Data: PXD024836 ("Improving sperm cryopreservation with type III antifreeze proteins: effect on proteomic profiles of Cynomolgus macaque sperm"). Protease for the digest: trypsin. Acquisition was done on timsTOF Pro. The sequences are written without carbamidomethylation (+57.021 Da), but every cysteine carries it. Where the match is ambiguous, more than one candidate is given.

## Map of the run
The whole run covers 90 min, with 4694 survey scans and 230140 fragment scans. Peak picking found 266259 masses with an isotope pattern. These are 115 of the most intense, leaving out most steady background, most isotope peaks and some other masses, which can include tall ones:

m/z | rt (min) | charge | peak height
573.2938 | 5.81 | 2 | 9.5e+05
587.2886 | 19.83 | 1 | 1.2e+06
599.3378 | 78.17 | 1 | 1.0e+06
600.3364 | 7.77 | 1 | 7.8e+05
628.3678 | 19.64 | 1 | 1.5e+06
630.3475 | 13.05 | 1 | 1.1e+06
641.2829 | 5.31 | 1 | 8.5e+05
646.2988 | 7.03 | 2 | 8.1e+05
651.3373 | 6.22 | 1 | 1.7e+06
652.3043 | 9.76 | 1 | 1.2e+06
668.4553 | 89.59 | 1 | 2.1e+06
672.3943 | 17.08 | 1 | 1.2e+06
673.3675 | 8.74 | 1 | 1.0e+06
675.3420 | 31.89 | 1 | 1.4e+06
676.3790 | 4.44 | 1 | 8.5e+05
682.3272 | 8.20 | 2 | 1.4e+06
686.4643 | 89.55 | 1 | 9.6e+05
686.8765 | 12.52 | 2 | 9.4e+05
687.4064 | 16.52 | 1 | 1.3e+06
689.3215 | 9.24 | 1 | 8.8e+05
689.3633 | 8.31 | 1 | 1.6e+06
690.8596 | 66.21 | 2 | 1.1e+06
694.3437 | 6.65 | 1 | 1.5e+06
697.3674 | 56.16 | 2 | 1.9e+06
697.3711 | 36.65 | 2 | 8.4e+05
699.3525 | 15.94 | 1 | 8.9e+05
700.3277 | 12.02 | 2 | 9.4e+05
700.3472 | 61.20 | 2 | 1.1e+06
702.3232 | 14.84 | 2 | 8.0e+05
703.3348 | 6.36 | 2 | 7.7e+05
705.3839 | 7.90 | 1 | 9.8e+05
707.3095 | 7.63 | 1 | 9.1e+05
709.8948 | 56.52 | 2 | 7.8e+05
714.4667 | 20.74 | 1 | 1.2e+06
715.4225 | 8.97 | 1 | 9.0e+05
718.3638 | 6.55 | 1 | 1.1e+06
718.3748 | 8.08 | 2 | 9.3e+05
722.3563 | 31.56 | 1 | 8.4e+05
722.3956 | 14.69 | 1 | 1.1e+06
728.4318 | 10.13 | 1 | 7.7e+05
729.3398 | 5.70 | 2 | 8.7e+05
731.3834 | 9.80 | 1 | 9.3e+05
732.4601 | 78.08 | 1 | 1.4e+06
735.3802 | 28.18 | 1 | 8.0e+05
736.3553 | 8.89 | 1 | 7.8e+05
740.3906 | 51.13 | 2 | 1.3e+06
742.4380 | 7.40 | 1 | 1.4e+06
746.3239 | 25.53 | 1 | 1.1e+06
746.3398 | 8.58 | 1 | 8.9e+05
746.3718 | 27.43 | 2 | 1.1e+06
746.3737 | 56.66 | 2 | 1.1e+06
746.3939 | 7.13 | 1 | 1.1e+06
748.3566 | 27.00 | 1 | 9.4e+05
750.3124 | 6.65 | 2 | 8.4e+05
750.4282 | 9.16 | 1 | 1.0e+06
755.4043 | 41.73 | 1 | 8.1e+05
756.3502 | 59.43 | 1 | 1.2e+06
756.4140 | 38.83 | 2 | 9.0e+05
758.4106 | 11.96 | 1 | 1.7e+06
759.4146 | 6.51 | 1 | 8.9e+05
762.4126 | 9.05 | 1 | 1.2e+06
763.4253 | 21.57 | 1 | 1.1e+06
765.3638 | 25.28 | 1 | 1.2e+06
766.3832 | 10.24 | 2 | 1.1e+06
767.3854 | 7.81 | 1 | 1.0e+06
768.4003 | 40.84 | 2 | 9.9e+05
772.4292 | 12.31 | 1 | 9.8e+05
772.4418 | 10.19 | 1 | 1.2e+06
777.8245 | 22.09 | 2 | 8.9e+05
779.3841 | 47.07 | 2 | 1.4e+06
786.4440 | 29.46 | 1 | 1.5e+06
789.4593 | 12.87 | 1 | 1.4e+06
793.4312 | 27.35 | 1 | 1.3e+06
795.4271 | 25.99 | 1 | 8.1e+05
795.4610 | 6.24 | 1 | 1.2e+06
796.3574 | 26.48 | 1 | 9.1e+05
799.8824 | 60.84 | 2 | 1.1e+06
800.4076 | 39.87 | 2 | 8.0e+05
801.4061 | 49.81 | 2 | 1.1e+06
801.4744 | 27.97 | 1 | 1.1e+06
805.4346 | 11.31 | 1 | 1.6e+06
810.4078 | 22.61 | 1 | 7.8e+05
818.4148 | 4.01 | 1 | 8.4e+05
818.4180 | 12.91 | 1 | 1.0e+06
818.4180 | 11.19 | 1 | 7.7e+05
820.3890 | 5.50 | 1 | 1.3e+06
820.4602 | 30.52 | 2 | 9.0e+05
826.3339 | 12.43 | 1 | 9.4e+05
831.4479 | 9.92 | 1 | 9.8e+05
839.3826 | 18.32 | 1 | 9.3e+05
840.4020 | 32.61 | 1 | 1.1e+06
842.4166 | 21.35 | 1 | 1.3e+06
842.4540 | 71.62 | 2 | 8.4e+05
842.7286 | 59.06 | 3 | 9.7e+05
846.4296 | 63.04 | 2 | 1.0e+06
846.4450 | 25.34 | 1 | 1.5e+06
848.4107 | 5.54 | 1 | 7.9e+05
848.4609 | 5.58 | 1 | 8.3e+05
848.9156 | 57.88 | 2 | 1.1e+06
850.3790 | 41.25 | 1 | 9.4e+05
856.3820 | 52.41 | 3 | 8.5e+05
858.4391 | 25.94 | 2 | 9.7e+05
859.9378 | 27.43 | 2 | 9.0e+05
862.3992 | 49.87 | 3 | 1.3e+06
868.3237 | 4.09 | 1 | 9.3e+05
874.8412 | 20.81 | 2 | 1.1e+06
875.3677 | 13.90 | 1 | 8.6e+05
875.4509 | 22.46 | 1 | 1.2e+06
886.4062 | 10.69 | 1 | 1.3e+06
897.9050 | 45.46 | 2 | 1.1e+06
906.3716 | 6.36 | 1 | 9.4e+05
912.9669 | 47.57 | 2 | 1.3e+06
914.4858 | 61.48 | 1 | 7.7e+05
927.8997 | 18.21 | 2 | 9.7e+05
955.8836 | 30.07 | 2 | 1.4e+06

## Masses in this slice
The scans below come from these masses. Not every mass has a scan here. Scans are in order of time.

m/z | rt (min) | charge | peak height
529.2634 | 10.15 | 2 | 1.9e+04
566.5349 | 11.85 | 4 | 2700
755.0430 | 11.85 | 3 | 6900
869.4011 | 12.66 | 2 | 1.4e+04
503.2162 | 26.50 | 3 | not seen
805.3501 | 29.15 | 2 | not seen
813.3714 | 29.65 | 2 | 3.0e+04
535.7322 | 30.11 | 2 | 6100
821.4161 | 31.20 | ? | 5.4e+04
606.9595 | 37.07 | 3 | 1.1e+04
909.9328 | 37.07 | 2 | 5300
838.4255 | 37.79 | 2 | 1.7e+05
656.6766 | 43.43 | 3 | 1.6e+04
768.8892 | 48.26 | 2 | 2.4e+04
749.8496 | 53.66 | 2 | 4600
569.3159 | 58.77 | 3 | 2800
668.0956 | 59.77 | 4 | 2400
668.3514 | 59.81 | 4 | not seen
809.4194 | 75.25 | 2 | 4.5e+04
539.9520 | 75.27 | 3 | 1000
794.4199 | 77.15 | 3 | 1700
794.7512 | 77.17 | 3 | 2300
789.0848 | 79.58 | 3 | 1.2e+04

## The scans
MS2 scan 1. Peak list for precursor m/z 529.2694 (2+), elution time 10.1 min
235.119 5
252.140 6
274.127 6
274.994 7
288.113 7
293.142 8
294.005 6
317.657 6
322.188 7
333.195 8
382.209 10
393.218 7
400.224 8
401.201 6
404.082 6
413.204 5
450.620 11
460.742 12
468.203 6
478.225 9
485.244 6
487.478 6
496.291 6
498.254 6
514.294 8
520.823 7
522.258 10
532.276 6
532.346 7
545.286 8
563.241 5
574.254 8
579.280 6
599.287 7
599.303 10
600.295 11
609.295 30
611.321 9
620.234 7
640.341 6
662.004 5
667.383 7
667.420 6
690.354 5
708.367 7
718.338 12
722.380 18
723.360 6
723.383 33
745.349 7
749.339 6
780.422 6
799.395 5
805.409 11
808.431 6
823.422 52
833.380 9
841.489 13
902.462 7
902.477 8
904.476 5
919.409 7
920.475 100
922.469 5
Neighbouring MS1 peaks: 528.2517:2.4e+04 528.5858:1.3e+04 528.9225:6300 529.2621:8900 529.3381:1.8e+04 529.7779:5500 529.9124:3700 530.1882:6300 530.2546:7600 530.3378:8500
Call: HPTLSEAFR (confidence 0.99)
Peak annotations: y2 (322.188) | y3 (393.218) | y4 (522.258) | y5 (609.295) | y6 (722.380) | y7 (823.422) | y8 (920.475) | y8²⁺ (460.742) | b2 (235.119) | y7-H2O (805.409) | y8-H2O (902.477) | b7-H2O (718.338) | internal LSEA (401.201) | internal PTLSEA (599.303)

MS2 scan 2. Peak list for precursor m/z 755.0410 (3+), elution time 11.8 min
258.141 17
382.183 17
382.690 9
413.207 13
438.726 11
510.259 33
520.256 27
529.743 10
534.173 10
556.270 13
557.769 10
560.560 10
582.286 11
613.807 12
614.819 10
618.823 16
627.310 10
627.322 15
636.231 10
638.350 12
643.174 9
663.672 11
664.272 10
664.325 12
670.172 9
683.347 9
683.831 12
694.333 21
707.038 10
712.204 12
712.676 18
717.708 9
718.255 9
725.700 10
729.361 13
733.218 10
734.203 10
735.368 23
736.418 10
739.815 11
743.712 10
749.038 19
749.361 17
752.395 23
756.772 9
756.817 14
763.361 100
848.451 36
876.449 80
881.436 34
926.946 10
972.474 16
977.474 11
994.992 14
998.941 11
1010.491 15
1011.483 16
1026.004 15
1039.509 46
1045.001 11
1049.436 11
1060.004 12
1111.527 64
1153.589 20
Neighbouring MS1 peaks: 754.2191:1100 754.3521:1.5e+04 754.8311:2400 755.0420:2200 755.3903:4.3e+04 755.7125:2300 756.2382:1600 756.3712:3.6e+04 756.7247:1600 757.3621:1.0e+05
Call: GRPTTSYIYITEENKPHEK (confidence 0.99)
Peak annotations: y3 (413.207) | y4 (510.259) | y5 (638.350) | y6 (752.395) | y7 (881.436) | y8 (1010.491) | y9 (1111.527) | y9²⁺ (556.270) | y11²⁺ (694.333) | b7 (763.361) | b7²⁺ (382.183) | b8 (876.449) | b8²⁺ (438.726) | b9 (1039.509) | b9²⁺ (520.256) | b11²⁺ (627.322) | y2-H2O (258.141) | y6-NH3 (735.368) | b6-H2O (582.286) | a8 (848.451) | precursor-H2O³⁺ (749.038) | precursor-NH3³⁺ (749.361)

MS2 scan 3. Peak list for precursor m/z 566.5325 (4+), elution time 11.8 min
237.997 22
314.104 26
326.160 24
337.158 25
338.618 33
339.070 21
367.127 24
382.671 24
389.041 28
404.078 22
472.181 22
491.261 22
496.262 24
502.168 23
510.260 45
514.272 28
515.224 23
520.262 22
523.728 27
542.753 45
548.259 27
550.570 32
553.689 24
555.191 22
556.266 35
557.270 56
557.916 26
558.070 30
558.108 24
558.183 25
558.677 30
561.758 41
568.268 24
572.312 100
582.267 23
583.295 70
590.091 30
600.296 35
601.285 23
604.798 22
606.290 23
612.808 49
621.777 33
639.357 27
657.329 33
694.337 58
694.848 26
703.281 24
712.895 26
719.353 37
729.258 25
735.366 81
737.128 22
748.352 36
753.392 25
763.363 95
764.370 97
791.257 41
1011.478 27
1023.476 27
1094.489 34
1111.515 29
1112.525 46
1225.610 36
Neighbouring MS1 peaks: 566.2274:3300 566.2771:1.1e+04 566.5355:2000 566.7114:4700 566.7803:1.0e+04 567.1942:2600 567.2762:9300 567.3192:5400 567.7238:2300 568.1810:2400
The same neutral mass as scan 2, in a different charge state and at about the same time. The peaks in common include scan 2's b7, b9²⁺, y4, y9, y9²⁺ and y11²⁺.
Call: GRPTTSYIYITEENKPHEK (confidence 0.90)
Peak annotations: y4 (510.260) | y9 (1111.515) | y9²⁺ (556.266) | y10²⁺ (612.808) | y11²⁺ (694.337) | b7 (763.363) | b9²⁺ (520.262) | y6-NH3 (735.366) | y9-NH3 (1094.489)

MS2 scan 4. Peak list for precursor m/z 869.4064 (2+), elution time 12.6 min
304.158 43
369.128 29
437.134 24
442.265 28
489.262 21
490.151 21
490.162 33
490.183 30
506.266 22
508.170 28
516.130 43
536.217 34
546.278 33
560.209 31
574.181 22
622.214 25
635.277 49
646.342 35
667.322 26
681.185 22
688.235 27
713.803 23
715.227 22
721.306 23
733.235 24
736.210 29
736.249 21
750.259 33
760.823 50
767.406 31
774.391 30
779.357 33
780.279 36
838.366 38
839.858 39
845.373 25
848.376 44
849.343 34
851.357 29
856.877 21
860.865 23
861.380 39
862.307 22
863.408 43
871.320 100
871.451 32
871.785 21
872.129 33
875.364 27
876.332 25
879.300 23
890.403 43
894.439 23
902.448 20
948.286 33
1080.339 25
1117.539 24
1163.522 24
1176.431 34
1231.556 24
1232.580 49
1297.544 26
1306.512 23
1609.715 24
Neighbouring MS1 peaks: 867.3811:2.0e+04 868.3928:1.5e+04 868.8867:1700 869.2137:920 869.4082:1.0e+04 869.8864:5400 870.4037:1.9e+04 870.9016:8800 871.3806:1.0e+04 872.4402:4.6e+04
Call: KLAECQDQLQGYER (confidence 0.35); or another sequence or form (confidence 0.65)
Peak annotations: y2 (304.158) | y13 (1609.715) | b4 (442.265) | b7 (845.373) | y5-NH3 (635.277)

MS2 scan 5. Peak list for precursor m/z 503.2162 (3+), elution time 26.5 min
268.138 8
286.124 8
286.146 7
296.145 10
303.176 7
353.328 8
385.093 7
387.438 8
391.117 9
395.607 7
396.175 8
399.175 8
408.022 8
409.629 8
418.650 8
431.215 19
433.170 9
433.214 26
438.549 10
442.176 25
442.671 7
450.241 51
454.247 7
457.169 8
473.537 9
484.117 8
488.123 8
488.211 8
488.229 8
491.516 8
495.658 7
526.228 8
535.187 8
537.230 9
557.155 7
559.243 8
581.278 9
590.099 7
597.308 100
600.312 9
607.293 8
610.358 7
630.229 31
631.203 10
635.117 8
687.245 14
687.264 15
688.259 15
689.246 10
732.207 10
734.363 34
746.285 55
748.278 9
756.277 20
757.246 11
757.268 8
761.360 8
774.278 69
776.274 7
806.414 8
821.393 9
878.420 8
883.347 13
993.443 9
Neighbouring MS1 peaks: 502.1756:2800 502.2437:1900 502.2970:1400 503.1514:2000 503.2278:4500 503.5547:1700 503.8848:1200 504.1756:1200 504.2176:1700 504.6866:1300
Call: QPFCD[-18.0106]GSHFFQR (confidence 0.70); or another sequence or form (confidence 0.30)
Peak annotations: y2 (303.176) | y3 (450.241) | y4 (597.308) | y5 (734.363) | y6 (821.393) | y7 (878.420) | y8²⁺ (488.229) | b5 (630.229) | b6 (687.245) | b7 (774.278) | y2-NH3 (286.146) | y3-NH3 (433.214) | b7-H2O (756.277) | b7-NH3 (757.246) | a7 (746.285)

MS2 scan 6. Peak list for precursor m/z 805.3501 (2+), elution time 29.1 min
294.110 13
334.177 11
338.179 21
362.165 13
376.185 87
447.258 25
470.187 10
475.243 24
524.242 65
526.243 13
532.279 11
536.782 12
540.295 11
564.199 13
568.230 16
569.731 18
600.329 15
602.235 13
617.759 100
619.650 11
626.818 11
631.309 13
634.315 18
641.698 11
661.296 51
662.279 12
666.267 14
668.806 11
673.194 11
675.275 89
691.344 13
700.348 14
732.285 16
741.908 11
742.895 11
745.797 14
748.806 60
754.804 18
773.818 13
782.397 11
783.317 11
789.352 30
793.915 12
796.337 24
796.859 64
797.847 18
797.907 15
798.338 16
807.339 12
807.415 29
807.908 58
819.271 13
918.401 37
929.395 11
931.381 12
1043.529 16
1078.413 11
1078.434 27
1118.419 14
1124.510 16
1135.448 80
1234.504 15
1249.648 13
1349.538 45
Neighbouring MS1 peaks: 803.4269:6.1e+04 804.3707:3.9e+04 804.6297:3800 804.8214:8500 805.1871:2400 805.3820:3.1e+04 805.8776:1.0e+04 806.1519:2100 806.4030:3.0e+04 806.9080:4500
Call: IFDVGCEQHGEYR (confidence 0.99)
Peak annotations: y2 (338.179) | y4 (524.242) | y5 (661.296) | y6 (789.352) | y7 (918.401) | y8 (1078.434) | y9 (1135.448) | y9²⁺ (568.230) | y10 (1234.504) | y10²⁺ (617.759) | y11 (1349.538) | y11²⁺ (675.275) | y12²⁺ (748.806) | b3 (376.185) | b4 (475.243) | b5 (532.279) | y9-NH3 (1118.419) | y11-H2O²⁺ (666.267) | b8-H2O (931.381) | a4 (447.258) | precursor-H2O²⁺ (796.337) | internal FDV (362.165)

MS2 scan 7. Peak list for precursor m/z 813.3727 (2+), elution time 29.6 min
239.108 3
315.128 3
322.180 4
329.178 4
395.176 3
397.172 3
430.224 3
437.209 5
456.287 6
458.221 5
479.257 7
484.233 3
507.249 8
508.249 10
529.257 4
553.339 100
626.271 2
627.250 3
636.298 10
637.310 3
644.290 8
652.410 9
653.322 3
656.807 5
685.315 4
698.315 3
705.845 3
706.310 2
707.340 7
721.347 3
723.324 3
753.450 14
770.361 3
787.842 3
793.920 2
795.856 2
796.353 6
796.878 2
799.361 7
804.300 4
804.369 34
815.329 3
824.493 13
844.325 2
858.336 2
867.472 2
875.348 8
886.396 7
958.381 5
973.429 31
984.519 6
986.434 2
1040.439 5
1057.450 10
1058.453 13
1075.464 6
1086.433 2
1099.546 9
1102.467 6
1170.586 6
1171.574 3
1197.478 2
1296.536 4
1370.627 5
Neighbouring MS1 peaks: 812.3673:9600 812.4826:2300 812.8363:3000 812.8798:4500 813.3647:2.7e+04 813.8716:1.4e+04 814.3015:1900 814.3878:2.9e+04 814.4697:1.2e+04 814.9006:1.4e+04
Call: QQGPLESSYQADFR (confidence 0.99)
Peak annotations: y2 (322.180) | y3 (437.209) | y4 (508.249) | y5 (636.298) | y6 (799.361) | y7 (886.396) | y8 (973.429) | y9 (1102.467) | y11²⁺ (656.807) | y12²⁺ (685.315) | b6 (653.322) | b2-H2O (239.108) | b5-NH3 (507.249) | b7-NH3 (723.324) | precursor-H2O²⁺ (804.369) | internal QAD (315.128)

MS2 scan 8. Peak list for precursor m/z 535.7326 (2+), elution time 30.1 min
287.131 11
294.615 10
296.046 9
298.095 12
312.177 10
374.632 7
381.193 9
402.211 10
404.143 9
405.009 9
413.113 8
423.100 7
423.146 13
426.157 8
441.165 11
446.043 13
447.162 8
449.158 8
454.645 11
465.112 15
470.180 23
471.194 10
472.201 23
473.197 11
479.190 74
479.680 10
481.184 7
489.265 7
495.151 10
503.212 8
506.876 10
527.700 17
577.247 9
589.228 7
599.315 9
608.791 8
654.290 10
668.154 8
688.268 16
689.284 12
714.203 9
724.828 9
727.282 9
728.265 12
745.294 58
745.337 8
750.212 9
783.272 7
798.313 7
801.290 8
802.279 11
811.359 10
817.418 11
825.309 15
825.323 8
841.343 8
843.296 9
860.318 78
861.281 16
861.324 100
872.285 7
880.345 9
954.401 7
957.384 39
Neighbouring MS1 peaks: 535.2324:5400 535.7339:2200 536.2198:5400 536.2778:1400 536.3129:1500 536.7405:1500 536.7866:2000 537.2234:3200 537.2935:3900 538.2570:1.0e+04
Call: IPDGTDCHR (confidence 0.99)
Peak annotations: y2 (312.177) | y3 (472.201) | y5 (688.268) | y6 (745.294) | y7 (860.318) | y8 (957.384) | y8²⁺ (479.190) | y6-H2O (727.282) | y6-NH3 (728.265) | y7-NH3 (843.296) | y8-H2O²⁺ (470.180)

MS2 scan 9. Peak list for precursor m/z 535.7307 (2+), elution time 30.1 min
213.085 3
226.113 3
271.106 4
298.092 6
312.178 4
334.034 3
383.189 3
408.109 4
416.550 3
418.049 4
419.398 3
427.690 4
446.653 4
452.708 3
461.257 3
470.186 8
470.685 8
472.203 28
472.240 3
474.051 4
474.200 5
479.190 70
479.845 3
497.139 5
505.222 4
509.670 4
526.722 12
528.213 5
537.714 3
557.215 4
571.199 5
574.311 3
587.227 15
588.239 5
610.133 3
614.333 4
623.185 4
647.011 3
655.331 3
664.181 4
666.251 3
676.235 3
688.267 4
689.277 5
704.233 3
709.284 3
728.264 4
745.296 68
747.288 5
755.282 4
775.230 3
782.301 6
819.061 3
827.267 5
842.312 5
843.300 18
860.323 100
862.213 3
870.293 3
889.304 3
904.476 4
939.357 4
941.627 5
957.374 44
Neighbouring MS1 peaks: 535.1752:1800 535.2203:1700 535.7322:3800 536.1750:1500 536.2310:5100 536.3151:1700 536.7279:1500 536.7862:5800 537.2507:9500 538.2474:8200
The same precursor as scan 8 and at about the same time. Recurring here: that scan's y2, y3, y6, y7, y8 and y8²⁺.
Call: IPDGTDCHR (confidence 0.99)
Peak annotations: y2 (312.178) | y3 (472.203) | y4 (587.227) | y6 (745.296) | y7 (860.323) | y8 (957.374) | y8²⁺ (479.190) | b4 (383.189) | y6-NH3 (728.264) | y7-H2O (842.312) | y7-NH3 (843.300) | y8-H2O (939.357) | y8-H2O²⁺ (470.186) | precursor-H2O²⁺ (526.722) | internal PD (213.085) | internal CH (298.092) | y8-H2O²⁺ iso1 (470.685)

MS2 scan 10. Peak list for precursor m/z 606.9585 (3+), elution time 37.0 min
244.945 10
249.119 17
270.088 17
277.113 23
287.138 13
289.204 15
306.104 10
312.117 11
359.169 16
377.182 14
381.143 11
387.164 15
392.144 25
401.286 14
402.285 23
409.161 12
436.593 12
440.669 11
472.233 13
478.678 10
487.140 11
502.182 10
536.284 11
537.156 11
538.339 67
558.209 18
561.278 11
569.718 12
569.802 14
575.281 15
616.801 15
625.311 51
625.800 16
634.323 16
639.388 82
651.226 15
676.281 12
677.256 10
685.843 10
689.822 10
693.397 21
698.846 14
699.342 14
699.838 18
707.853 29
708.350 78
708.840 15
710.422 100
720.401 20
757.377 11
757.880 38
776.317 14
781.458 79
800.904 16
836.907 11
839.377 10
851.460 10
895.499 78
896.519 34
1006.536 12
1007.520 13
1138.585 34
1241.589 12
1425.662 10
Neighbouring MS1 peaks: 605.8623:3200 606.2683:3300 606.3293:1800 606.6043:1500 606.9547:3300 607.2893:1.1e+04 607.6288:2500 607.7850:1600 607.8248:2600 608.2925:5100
Call: MSSVFEDQNAATHLIR (confidence 0.99)
Peak annotations: y3 (401.286) | y4 (538.339) | y5 (639.388) | y6 (710.422) | y7 (781.458) | y8 (895.499) | y10 (1138.585) | y10²⁺ (569.802) | y11²⁺ (634.323) | y12²⁺ (707.853) | y13²⁺ (757.377) | y14²⁺ (800.904) | b3 (306.104) | y6-NH3 (693.397) | y9-NH3 (1006.536) | y10-NH3²⁺ (561.278) | y11-H2O²⁺ (625.311) | y11-NH3²⁺ (625.800) | y12-H2O²⁺ (698.846) | y12-NH3²⁺ (699.342) | b4-H2O (387.164) | internal FED (392.144) | y12-NH3²⁺ iso1 (699.838)

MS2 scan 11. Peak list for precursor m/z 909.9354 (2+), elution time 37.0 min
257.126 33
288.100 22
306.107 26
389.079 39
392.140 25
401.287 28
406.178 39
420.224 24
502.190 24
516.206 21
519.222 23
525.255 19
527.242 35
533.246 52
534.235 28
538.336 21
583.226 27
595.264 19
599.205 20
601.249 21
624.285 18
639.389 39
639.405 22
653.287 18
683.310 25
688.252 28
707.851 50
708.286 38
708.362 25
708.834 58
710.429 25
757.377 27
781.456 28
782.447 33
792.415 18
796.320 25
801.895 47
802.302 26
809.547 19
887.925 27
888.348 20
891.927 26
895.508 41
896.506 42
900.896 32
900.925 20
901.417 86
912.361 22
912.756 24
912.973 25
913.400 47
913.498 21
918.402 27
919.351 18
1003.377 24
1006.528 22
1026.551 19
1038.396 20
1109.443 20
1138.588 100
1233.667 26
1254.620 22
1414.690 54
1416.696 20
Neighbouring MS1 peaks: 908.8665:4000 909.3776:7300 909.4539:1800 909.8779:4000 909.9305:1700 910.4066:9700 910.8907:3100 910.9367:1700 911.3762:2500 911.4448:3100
Same neutral mass as scan 10, at another charge and at about the same time. Shared peaks include scan 10's y4, y5, y6, y7, y8, y10, y12²⁺ and y13²⁺.
Call: MSSVFEDQNAATHLIR (confidence 0.99)
Peak annotations: y3 (401.287) | y4 (538.336) | y5 (639.389) | y6 (710.429) | y7 (781.456) | y8 (895.508) | y10 (1138.588) | y12 (1414.690) | y12²⁺ (707.851) | y13²⁺ (757.377) | b3 (306.107) | b7 (796.320) | b9 (1038.396) | b10 (1109.443) | y9-NH3 (1006.528) | b3-H2O (288.100) | b5-H2O (534.235) | precursor-H2O²⁺ (900.925) | precursor-NH3²⁺ (901.417) | internal FED (392.140) | y8 iso1 (896.506)

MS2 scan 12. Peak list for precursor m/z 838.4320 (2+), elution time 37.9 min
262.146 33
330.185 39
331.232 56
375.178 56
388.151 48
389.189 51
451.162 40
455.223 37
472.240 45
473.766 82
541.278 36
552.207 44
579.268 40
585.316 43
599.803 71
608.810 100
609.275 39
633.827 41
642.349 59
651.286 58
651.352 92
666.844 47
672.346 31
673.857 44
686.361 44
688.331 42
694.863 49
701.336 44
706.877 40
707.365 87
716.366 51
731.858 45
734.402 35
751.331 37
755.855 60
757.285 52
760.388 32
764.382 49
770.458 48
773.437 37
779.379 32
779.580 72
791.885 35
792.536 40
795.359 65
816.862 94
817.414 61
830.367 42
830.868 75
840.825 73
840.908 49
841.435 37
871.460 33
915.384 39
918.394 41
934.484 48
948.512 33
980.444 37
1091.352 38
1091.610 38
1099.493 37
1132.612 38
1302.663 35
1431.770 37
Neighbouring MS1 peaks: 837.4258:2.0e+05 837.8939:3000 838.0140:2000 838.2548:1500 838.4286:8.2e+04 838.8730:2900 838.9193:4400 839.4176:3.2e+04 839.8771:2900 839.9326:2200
Call: SSLSPLTQQIKDSTK[+43.0058] (confidence 0.35); or another sequence or form (confidence 0.65)
Peak annotations: y6 (734.402) | y11²⁺ (651.352) | y12²⁺ (694.863) | b4 (375.178) | b5 (472.240) | b6 (585.316) | b7 (686.361) | y11-H2O²⁺ (642.349)

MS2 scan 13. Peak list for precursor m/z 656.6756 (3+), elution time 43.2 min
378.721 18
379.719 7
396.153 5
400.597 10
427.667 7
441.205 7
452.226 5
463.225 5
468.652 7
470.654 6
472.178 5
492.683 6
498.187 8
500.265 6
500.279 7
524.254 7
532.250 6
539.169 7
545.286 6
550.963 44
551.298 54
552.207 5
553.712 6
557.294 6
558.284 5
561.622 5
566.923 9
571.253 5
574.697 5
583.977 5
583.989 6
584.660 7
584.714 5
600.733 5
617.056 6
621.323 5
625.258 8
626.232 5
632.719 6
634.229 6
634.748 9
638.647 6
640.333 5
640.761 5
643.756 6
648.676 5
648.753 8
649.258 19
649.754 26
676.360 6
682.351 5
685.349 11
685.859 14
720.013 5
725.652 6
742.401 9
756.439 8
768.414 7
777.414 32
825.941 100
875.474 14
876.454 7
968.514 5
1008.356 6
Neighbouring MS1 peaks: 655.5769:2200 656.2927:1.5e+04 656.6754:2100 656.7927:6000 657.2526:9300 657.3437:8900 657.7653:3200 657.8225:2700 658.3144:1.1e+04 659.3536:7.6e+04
Call: SMVPALQQELDSRPQLR (confidence 0.90)
Peak annotations: y6 (756.439) | y6²⁺ (378.721) | y9²⁺ (557.294) | y10²⁺ (621.323) | y11²⁺ (685.349) | y13²⁺ (777.414) | y14²⁺ (825.941) | y14³⁺ (550.963) | y15²⁺ (875.474) | y15³⁺ (583.989) | y13-H2O²⁺ (768.414) | y14³⁺ iso1 (551.298)

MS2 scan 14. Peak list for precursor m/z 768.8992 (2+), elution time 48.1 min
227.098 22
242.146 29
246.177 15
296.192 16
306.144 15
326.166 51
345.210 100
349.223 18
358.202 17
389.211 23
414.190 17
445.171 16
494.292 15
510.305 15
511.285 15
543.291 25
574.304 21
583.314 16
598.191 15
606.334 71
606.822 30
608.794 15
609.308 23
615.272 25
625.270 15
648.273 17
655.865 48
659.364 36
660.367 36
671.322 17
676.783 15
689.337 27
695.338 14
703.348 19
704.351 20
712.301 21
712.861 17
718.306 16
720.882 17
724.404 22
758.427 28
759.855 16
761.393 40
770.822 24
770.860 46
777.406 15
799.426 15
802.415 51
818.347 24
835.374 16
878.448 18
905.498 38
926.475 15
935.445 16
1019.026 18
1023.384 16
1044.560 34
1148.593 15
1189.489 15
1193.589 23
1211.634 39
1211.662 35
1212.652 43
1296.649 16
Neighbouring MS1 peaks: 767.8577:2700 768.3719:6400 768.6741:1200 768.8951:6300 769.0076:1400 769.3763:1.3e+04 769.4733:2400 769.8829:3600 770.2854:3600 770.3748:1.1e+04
Call: LQFNEFVNTVPTK (confidence 0.99)
Peak annotations: y3 (345.210) | y6 (659.364) | y7 (758.427) | y8 (905.498) | y10 (1148.593) | b2 (242.146) | b3 (389.211) | b7 (878.448) | y12-H2O²⁺ (703.348) | b5-NH3 (615.272)

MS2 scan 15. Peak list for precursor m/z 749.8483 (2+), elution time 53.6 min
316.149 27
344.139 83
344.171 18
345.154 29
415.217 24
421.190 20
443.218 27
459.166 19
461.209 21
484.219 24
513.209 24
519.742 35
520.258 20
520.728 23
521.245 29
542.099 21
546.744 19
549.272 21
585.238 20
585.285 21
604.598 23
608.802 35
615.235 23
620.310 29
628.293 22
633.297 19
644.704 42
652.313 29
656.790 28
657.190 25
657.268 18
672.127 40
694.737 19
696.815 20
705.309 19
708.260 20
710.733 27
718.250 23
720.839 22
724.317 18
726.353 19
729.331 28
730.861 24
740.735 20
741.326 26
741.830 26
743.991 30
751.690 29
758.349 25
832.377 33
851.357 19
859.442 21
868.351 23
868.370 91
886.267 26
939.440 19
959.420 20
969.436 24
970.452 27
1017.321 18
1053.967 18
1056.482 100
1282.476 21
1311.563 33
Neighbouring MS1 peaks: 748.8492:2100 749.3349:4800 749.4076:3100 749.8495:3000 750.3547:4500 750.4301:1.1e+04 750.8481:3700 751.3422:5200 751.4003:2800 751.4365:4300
Call: unidentified

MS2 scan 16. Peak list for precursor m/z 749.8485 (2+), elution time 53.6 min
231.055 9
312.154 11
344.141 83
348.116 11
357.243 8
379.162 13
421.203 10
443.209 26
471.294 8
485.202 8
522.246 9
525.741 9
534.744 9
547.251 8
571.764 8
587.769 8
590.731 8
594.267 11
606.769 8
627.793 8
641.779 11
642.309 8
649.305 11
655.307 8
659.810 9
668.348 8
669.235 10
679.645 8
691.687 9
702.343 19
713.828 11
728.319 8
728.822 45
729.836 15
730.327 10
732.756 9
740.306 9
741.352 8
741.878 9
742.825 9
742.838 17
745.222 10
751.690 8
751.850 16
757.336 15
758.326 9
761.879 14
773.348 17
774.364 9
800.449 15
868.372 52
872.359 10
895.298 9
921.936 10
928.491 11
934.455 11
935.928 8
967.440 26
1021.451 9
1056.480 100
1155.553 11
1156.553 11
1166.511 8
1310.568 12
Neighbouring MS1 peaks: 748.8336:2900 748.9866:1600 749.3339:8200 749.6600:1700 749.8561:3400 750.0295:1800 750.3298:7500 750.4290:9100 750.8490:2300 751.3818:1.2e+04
Call: DDIVPWHTSMQVA (confidence 0.60); or another sequence or form (confidence 0.40)
Peak annotations: y7 (773.348) | y9 (1056.480) | y10 (1155.553) | b3 (344.141) | b4 (443.209) | b11 (1310.568) | b5-H2O (522.246) | internal PWHTSM (740.306) | y10 iso1 (1156.553)

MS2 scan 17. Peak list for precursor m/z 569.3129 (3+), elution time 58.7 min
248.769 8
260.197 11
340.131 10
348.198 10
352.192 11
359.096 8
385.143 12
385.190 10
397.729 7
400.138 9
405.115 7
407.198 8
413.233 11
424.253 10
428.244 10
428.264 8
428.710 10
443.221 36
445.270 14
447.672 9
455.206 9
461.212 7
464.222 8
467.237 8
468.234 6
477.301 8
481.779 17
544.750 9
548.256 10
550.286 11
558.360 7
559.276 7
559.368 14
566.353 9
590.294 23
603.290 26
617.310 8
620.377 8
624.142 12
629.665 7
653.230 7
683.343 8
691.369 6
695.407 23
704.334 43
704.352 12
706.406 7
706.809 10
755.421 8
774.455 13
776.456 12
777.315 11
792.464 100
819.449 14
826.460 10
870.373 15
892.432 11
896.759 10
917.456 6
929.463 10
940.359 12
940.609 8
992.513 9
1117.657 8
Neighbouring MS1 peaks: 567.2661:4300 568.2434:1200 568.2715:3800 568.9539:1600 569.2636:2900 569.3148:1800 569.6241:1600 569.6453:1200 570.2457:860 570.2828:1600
Call: TPMIFNPIPHLQGLK (confidence 0.99)
Peak annotations: y2 (260.197) | y4 (445.270) | y5 (558.360) | y6 (695.407) | y7 (792.464) | b4 (443.221) | b5 (590.294) | b6 (704.352) | y4-NH3 (428.244) | internal IPH (348.198) | internal PMIFN (603.290)

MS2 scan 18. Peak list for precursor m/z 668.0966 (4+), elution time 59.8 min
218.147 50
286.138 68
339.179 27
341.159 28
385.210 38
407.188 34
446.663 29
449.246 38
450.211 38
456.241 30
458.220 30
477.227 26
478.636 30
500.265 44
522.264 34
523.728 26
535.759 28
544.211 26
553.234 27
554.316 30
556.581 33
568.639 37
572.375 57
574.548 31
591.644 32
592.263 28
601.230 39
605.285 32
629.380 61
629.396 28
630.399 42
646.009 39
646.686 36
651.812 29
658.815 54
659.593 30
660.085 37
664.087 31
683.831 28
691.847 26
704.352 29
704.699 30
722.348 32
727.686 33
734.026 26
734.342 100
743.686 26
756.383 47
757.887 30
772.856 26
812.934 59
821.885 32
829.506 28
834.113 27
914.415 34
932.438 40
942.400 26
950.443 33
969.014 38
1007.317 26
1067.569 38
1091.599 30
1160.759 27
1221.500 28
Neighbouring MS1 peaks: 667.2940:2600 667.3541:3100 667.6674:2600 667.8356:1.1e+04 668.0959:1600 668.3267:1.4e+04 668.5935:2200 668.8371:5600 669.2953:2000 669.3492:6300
Call: DGLVHPDPTILFHTCHSIGQIIAK (confidence 0.90)
Peak annotations: y2 (218.147) | y5 (572.375) | y6 (629.396) | y8 (829.506) | y13²⁺ (756.383) | y14²⁺ (812.934) | y17³⁺ (646.009) | b3 (286.138) | b4 (385.210) | b5 (522.264) | b7 (734.342) | b9 (932.438) | b8-H2O²⁺ (407.188) | b9-H2O (914.415)

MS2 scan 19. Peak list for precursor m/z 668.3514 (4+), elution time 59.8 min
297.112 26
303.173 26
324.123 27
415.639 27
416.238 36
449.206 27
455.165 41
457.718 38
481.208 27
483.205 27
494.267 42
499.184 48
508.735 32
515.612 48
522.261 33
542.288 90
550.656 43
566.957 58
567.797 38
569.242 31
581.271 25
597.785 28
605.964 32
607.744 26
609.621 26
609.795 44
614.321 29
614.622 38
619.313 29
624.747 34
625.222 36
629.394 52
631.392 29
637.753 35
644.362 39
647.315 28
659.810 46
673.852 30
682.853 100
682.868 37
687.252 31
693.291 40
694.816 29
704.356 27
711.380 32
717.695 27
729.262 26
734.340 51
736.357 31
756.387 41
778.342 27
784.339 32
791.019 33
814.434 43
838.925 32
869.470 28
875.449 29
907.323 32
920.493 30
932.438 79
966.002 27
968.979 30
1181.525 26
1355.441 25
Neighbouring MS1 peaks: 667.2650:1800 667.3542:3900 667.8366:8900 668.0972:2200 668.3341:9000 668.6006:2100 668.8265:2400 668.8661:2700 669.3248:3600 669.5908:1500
Call: DGLVHPDPTILFHTCHSIGQIIAK isolated at M+1 (confidence 0.90)
Peak annotations: y6 (629.394) | y11²⁺ (614.321) | y12²⁺ (682.853) | y13²⁺ (756.387) | y14³⁺ (542.288) | y15²⁺ (869.470) | b5 (522.261) | b6 (619.313) | b7 (734.340) | b9 (932.438) | y12-H2O²⁺ (673.852) | b9-H2O²⁺ (457.718) | a5 (494.267)

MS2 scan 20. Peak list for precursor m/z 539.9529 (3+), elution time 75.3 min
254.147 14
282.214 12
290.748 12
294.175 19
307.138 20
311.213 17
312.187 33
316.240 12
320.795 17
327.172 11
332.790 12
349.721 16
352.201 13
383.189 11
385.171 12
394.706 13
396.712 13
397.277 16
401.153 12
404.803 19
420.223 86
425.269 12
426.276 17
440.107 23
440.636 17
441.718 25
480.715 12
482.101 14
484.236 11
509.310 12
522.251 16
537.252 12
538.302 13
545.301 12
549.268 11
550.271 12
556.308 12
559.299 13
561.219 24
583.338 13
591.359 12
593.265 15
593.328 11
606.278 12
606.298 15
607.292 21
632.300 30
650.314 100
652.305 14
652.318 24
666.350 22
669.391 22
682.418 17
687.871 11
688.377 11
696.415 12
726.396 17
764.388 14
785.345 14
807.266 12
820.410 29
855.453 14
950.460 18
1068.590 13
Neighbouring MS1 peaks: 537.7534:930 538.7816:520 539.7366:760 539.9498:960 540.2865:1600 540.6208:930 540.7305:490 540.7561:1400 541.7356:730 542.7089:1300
Call: IMPTLLEGLTELCK (confidence 0.99)
Peak annotations: y2 (307.138) | y3 (420.223) | y4 (549.268) | y5 (650.314) | y7 (820.410) | b5 (556.308) | b6 (669.391) | b8 (855.453) | y5-H2O (632.300) | b5-H2O (538.302) | internal PTL-H2O (294.175) | internal PTL (312.187) | internal PTLL (425.269)

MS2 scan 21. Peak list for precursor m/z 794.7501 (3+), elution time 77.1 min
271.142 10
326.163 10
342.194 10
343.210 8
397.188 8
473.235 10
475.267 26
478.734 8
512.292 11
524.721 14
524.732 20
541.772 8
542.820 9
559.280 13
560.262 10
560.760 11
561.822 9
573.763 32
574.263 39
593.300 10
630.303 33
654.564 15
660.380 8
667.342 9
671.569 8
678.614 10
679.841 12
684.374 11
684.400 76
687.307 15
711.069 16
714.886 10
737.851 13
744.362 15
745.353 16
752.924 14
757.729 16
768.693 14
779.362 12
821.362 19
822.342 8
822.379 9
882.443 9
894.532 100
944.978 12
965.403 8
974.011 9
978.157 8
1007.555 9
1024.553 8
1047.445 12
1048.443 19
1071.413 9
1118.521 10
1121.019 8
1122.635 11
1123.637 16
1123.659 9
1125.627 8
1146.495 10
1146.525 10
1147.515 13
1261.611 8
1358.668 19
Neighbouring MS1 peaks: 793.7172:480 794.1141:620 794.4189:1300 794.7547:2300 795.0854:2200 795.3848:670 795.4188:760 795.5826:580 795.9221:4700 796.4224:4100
Call: EIHFM[+15.9949]FPEVIVEPIPIGQAAK isolated at M+1 (confidence 0.90)
Peak annotations: y7 (684.400) | y9 (894.532) | y10²⁺ (512.292) | y11 (1122.635) | y11²⁺ (561.822) | b6 (821.362) | b8 (1047.445) | b9 (1146.525) | b9²⁺ (573.763) | b10²⁺ (630.303) | b11 (1358.668) | b11²⁺ (679.841) | b12²⁺ (744.362) | b17-H2O²⁺ (974.011) | a9 (1118.521) | internal FPEV (473.235) | b9²⁺ iso1 (574.263) | b8 iso1 (1048.443) | y11 iso1 (1123.637)

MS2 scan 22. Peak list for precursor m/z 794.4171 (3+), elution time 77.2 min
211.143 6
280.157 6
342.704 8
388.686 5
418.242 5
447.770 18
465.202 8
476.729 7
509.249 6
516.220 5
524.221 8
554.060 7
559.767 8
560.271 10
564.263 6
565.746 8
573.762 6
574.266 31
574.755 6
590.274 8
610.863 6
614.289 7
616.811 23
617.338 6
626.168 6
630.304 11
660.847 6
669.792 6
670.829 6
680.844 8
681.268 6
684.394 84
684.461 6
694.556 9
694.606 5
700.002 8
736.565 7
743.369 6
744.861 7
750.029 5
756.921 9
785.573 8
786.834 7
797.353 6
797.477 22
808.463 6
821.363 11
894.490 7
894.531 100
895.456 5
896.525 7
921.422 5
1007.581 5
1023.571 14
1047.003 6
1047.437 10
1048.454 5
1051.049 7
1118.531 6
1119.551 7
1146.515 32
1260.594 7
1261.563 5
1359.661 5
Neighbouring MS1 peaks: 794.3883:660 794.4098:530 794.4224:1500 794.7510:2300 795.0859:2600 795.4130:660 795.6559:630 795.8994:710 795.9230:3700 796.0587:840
Call: EIHFM[+15.9949]FPEVIVEPIPIGQAAK (confidence 0.90)
Peak annotations: y7 (684.394) | y7²⁺ (342.704) | y8 (797.477) | y9 (894.531) | y9²⁺ (447.770) | y10 (1023.571) | b6 (821.363) | b9 (1146.515) | b9²⁺ (573.762) | b10²⁺ (630.304) | b4-H2O (509.249) | b11-H2O²⁺ (670.829) | internal PI (211.143)

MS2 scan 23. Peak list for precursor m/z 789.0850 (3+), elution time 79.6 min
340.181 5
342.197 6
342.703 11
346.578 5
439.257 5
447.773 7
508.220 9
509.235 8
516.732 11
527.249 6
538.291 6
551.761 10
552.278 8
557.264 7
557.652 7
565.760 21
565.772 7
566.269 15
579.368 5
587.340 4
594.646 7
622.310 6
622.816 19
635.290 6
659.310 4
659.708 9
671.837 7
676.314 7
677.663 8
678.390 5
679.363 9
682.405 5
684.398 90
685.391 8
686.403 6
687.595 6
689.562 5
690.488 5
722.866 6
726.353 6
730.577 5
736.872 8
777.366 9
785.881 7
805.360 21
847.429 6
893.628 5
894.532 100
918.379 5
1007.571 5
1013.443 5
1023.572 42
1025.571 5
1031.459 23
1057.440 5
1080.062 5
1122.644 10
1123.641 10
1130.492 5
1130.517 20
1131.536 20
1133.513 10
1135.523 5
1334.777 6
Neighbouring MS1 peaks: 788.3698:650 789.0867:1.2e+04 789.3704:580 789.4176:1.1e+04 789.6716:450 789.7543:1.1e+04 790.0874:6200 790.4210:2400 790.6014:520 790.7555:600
Compared with scan 22, the neutral mass is about 16.00 Da lighter. Shared peaks include that scan's y7, y7²⁺, y9, y9²⁺ and y10. Shifted by that mass, divided by the ion's charge: scan 22's b6 to 805.360, b9 to 1130.517, b9²⁺ to 565.772, b10²⁺ to 622.310.
Call: EIHFMFPEVIVEPIPIGQAAK (confidence 0.90)
Peak annotations: y6 (587.340) | y7 (684.398) | y7²⁺ (342.703) | y9 (894.532) | y9²⁺ (447.773) | y10 (1023.572) | y11 (1122.644) | y13 (1334.777) | b4 (527.249) | b6 (805.360) | b8 (1031.459) | b9 (1130.517) | b9²⁺ (565.772) | b10²⁺ (622.310) | b11²⁺ (671.837) | y9-NH3²⁺ (439.257) | b8-H2O (1013.443) | a6 (777.366) | internal EPI (340.181) | internal EVI (342.197) | internal PIGQAA (538.291) | y11 iso1 (1123.641)

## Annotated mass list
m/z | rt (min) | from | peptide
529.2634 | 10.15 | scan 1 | HPTLSEAFR
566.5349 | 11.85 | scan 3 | GRPTTSYIYITEENKPHEK
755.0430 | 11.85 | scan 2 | GRPTTSYIYITEENKPHEK
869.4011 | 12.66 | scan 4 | KLAECQDQLQGYER (only a guess)
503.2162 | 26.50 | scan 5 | QPFCD[-18.0106]GSHFFQR (uncertain)
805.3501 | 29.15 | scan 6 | IFDVGCEQHGEYR
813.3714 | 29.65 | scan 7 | QQGPLESSYQADFR
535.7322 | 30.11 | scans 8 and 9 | IPDGTDCHR
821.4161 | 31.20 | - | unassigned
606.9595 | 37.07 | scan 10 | MSSVFEDQNAATHLIR
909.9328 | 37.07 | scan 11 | MSSVFEDQNAATHLIR
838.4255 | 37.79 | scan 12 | SSLSPLTQQIKDSTK[+43.0058] (only a guess)
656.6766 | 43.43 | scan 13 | SMVPALQQELDSRPQLR
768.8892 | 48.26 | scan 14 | LQFNEFVNTVPTK
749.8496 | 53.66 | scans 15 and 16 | DDIVPWHTSMQVA (uncertain)
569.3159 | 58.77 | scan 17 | TPMIFNPIPHLQGLK
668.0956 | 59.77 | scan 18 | DGLVHPDPTILFHTCHSIGQIIAK
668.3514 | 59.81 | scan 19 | DGLVHPDPTILFHTCHSIGQIIAK isolated at M+1
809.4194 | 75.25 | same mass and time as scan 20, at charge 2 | IMPTLLEGLTELCK
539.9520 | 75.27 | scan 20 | IMPTLLEGLTELCK
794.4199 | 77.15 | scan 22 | EIHFM[+15.9949]FPEVIVEPIPIGQAAK
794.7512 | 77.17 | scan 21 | EIHFM[+15.9949]FPEVIVEPIPIGQAAK isolated at M+1
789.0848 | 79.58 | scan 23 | EIHFMFPEVIVEPIPIGQAAK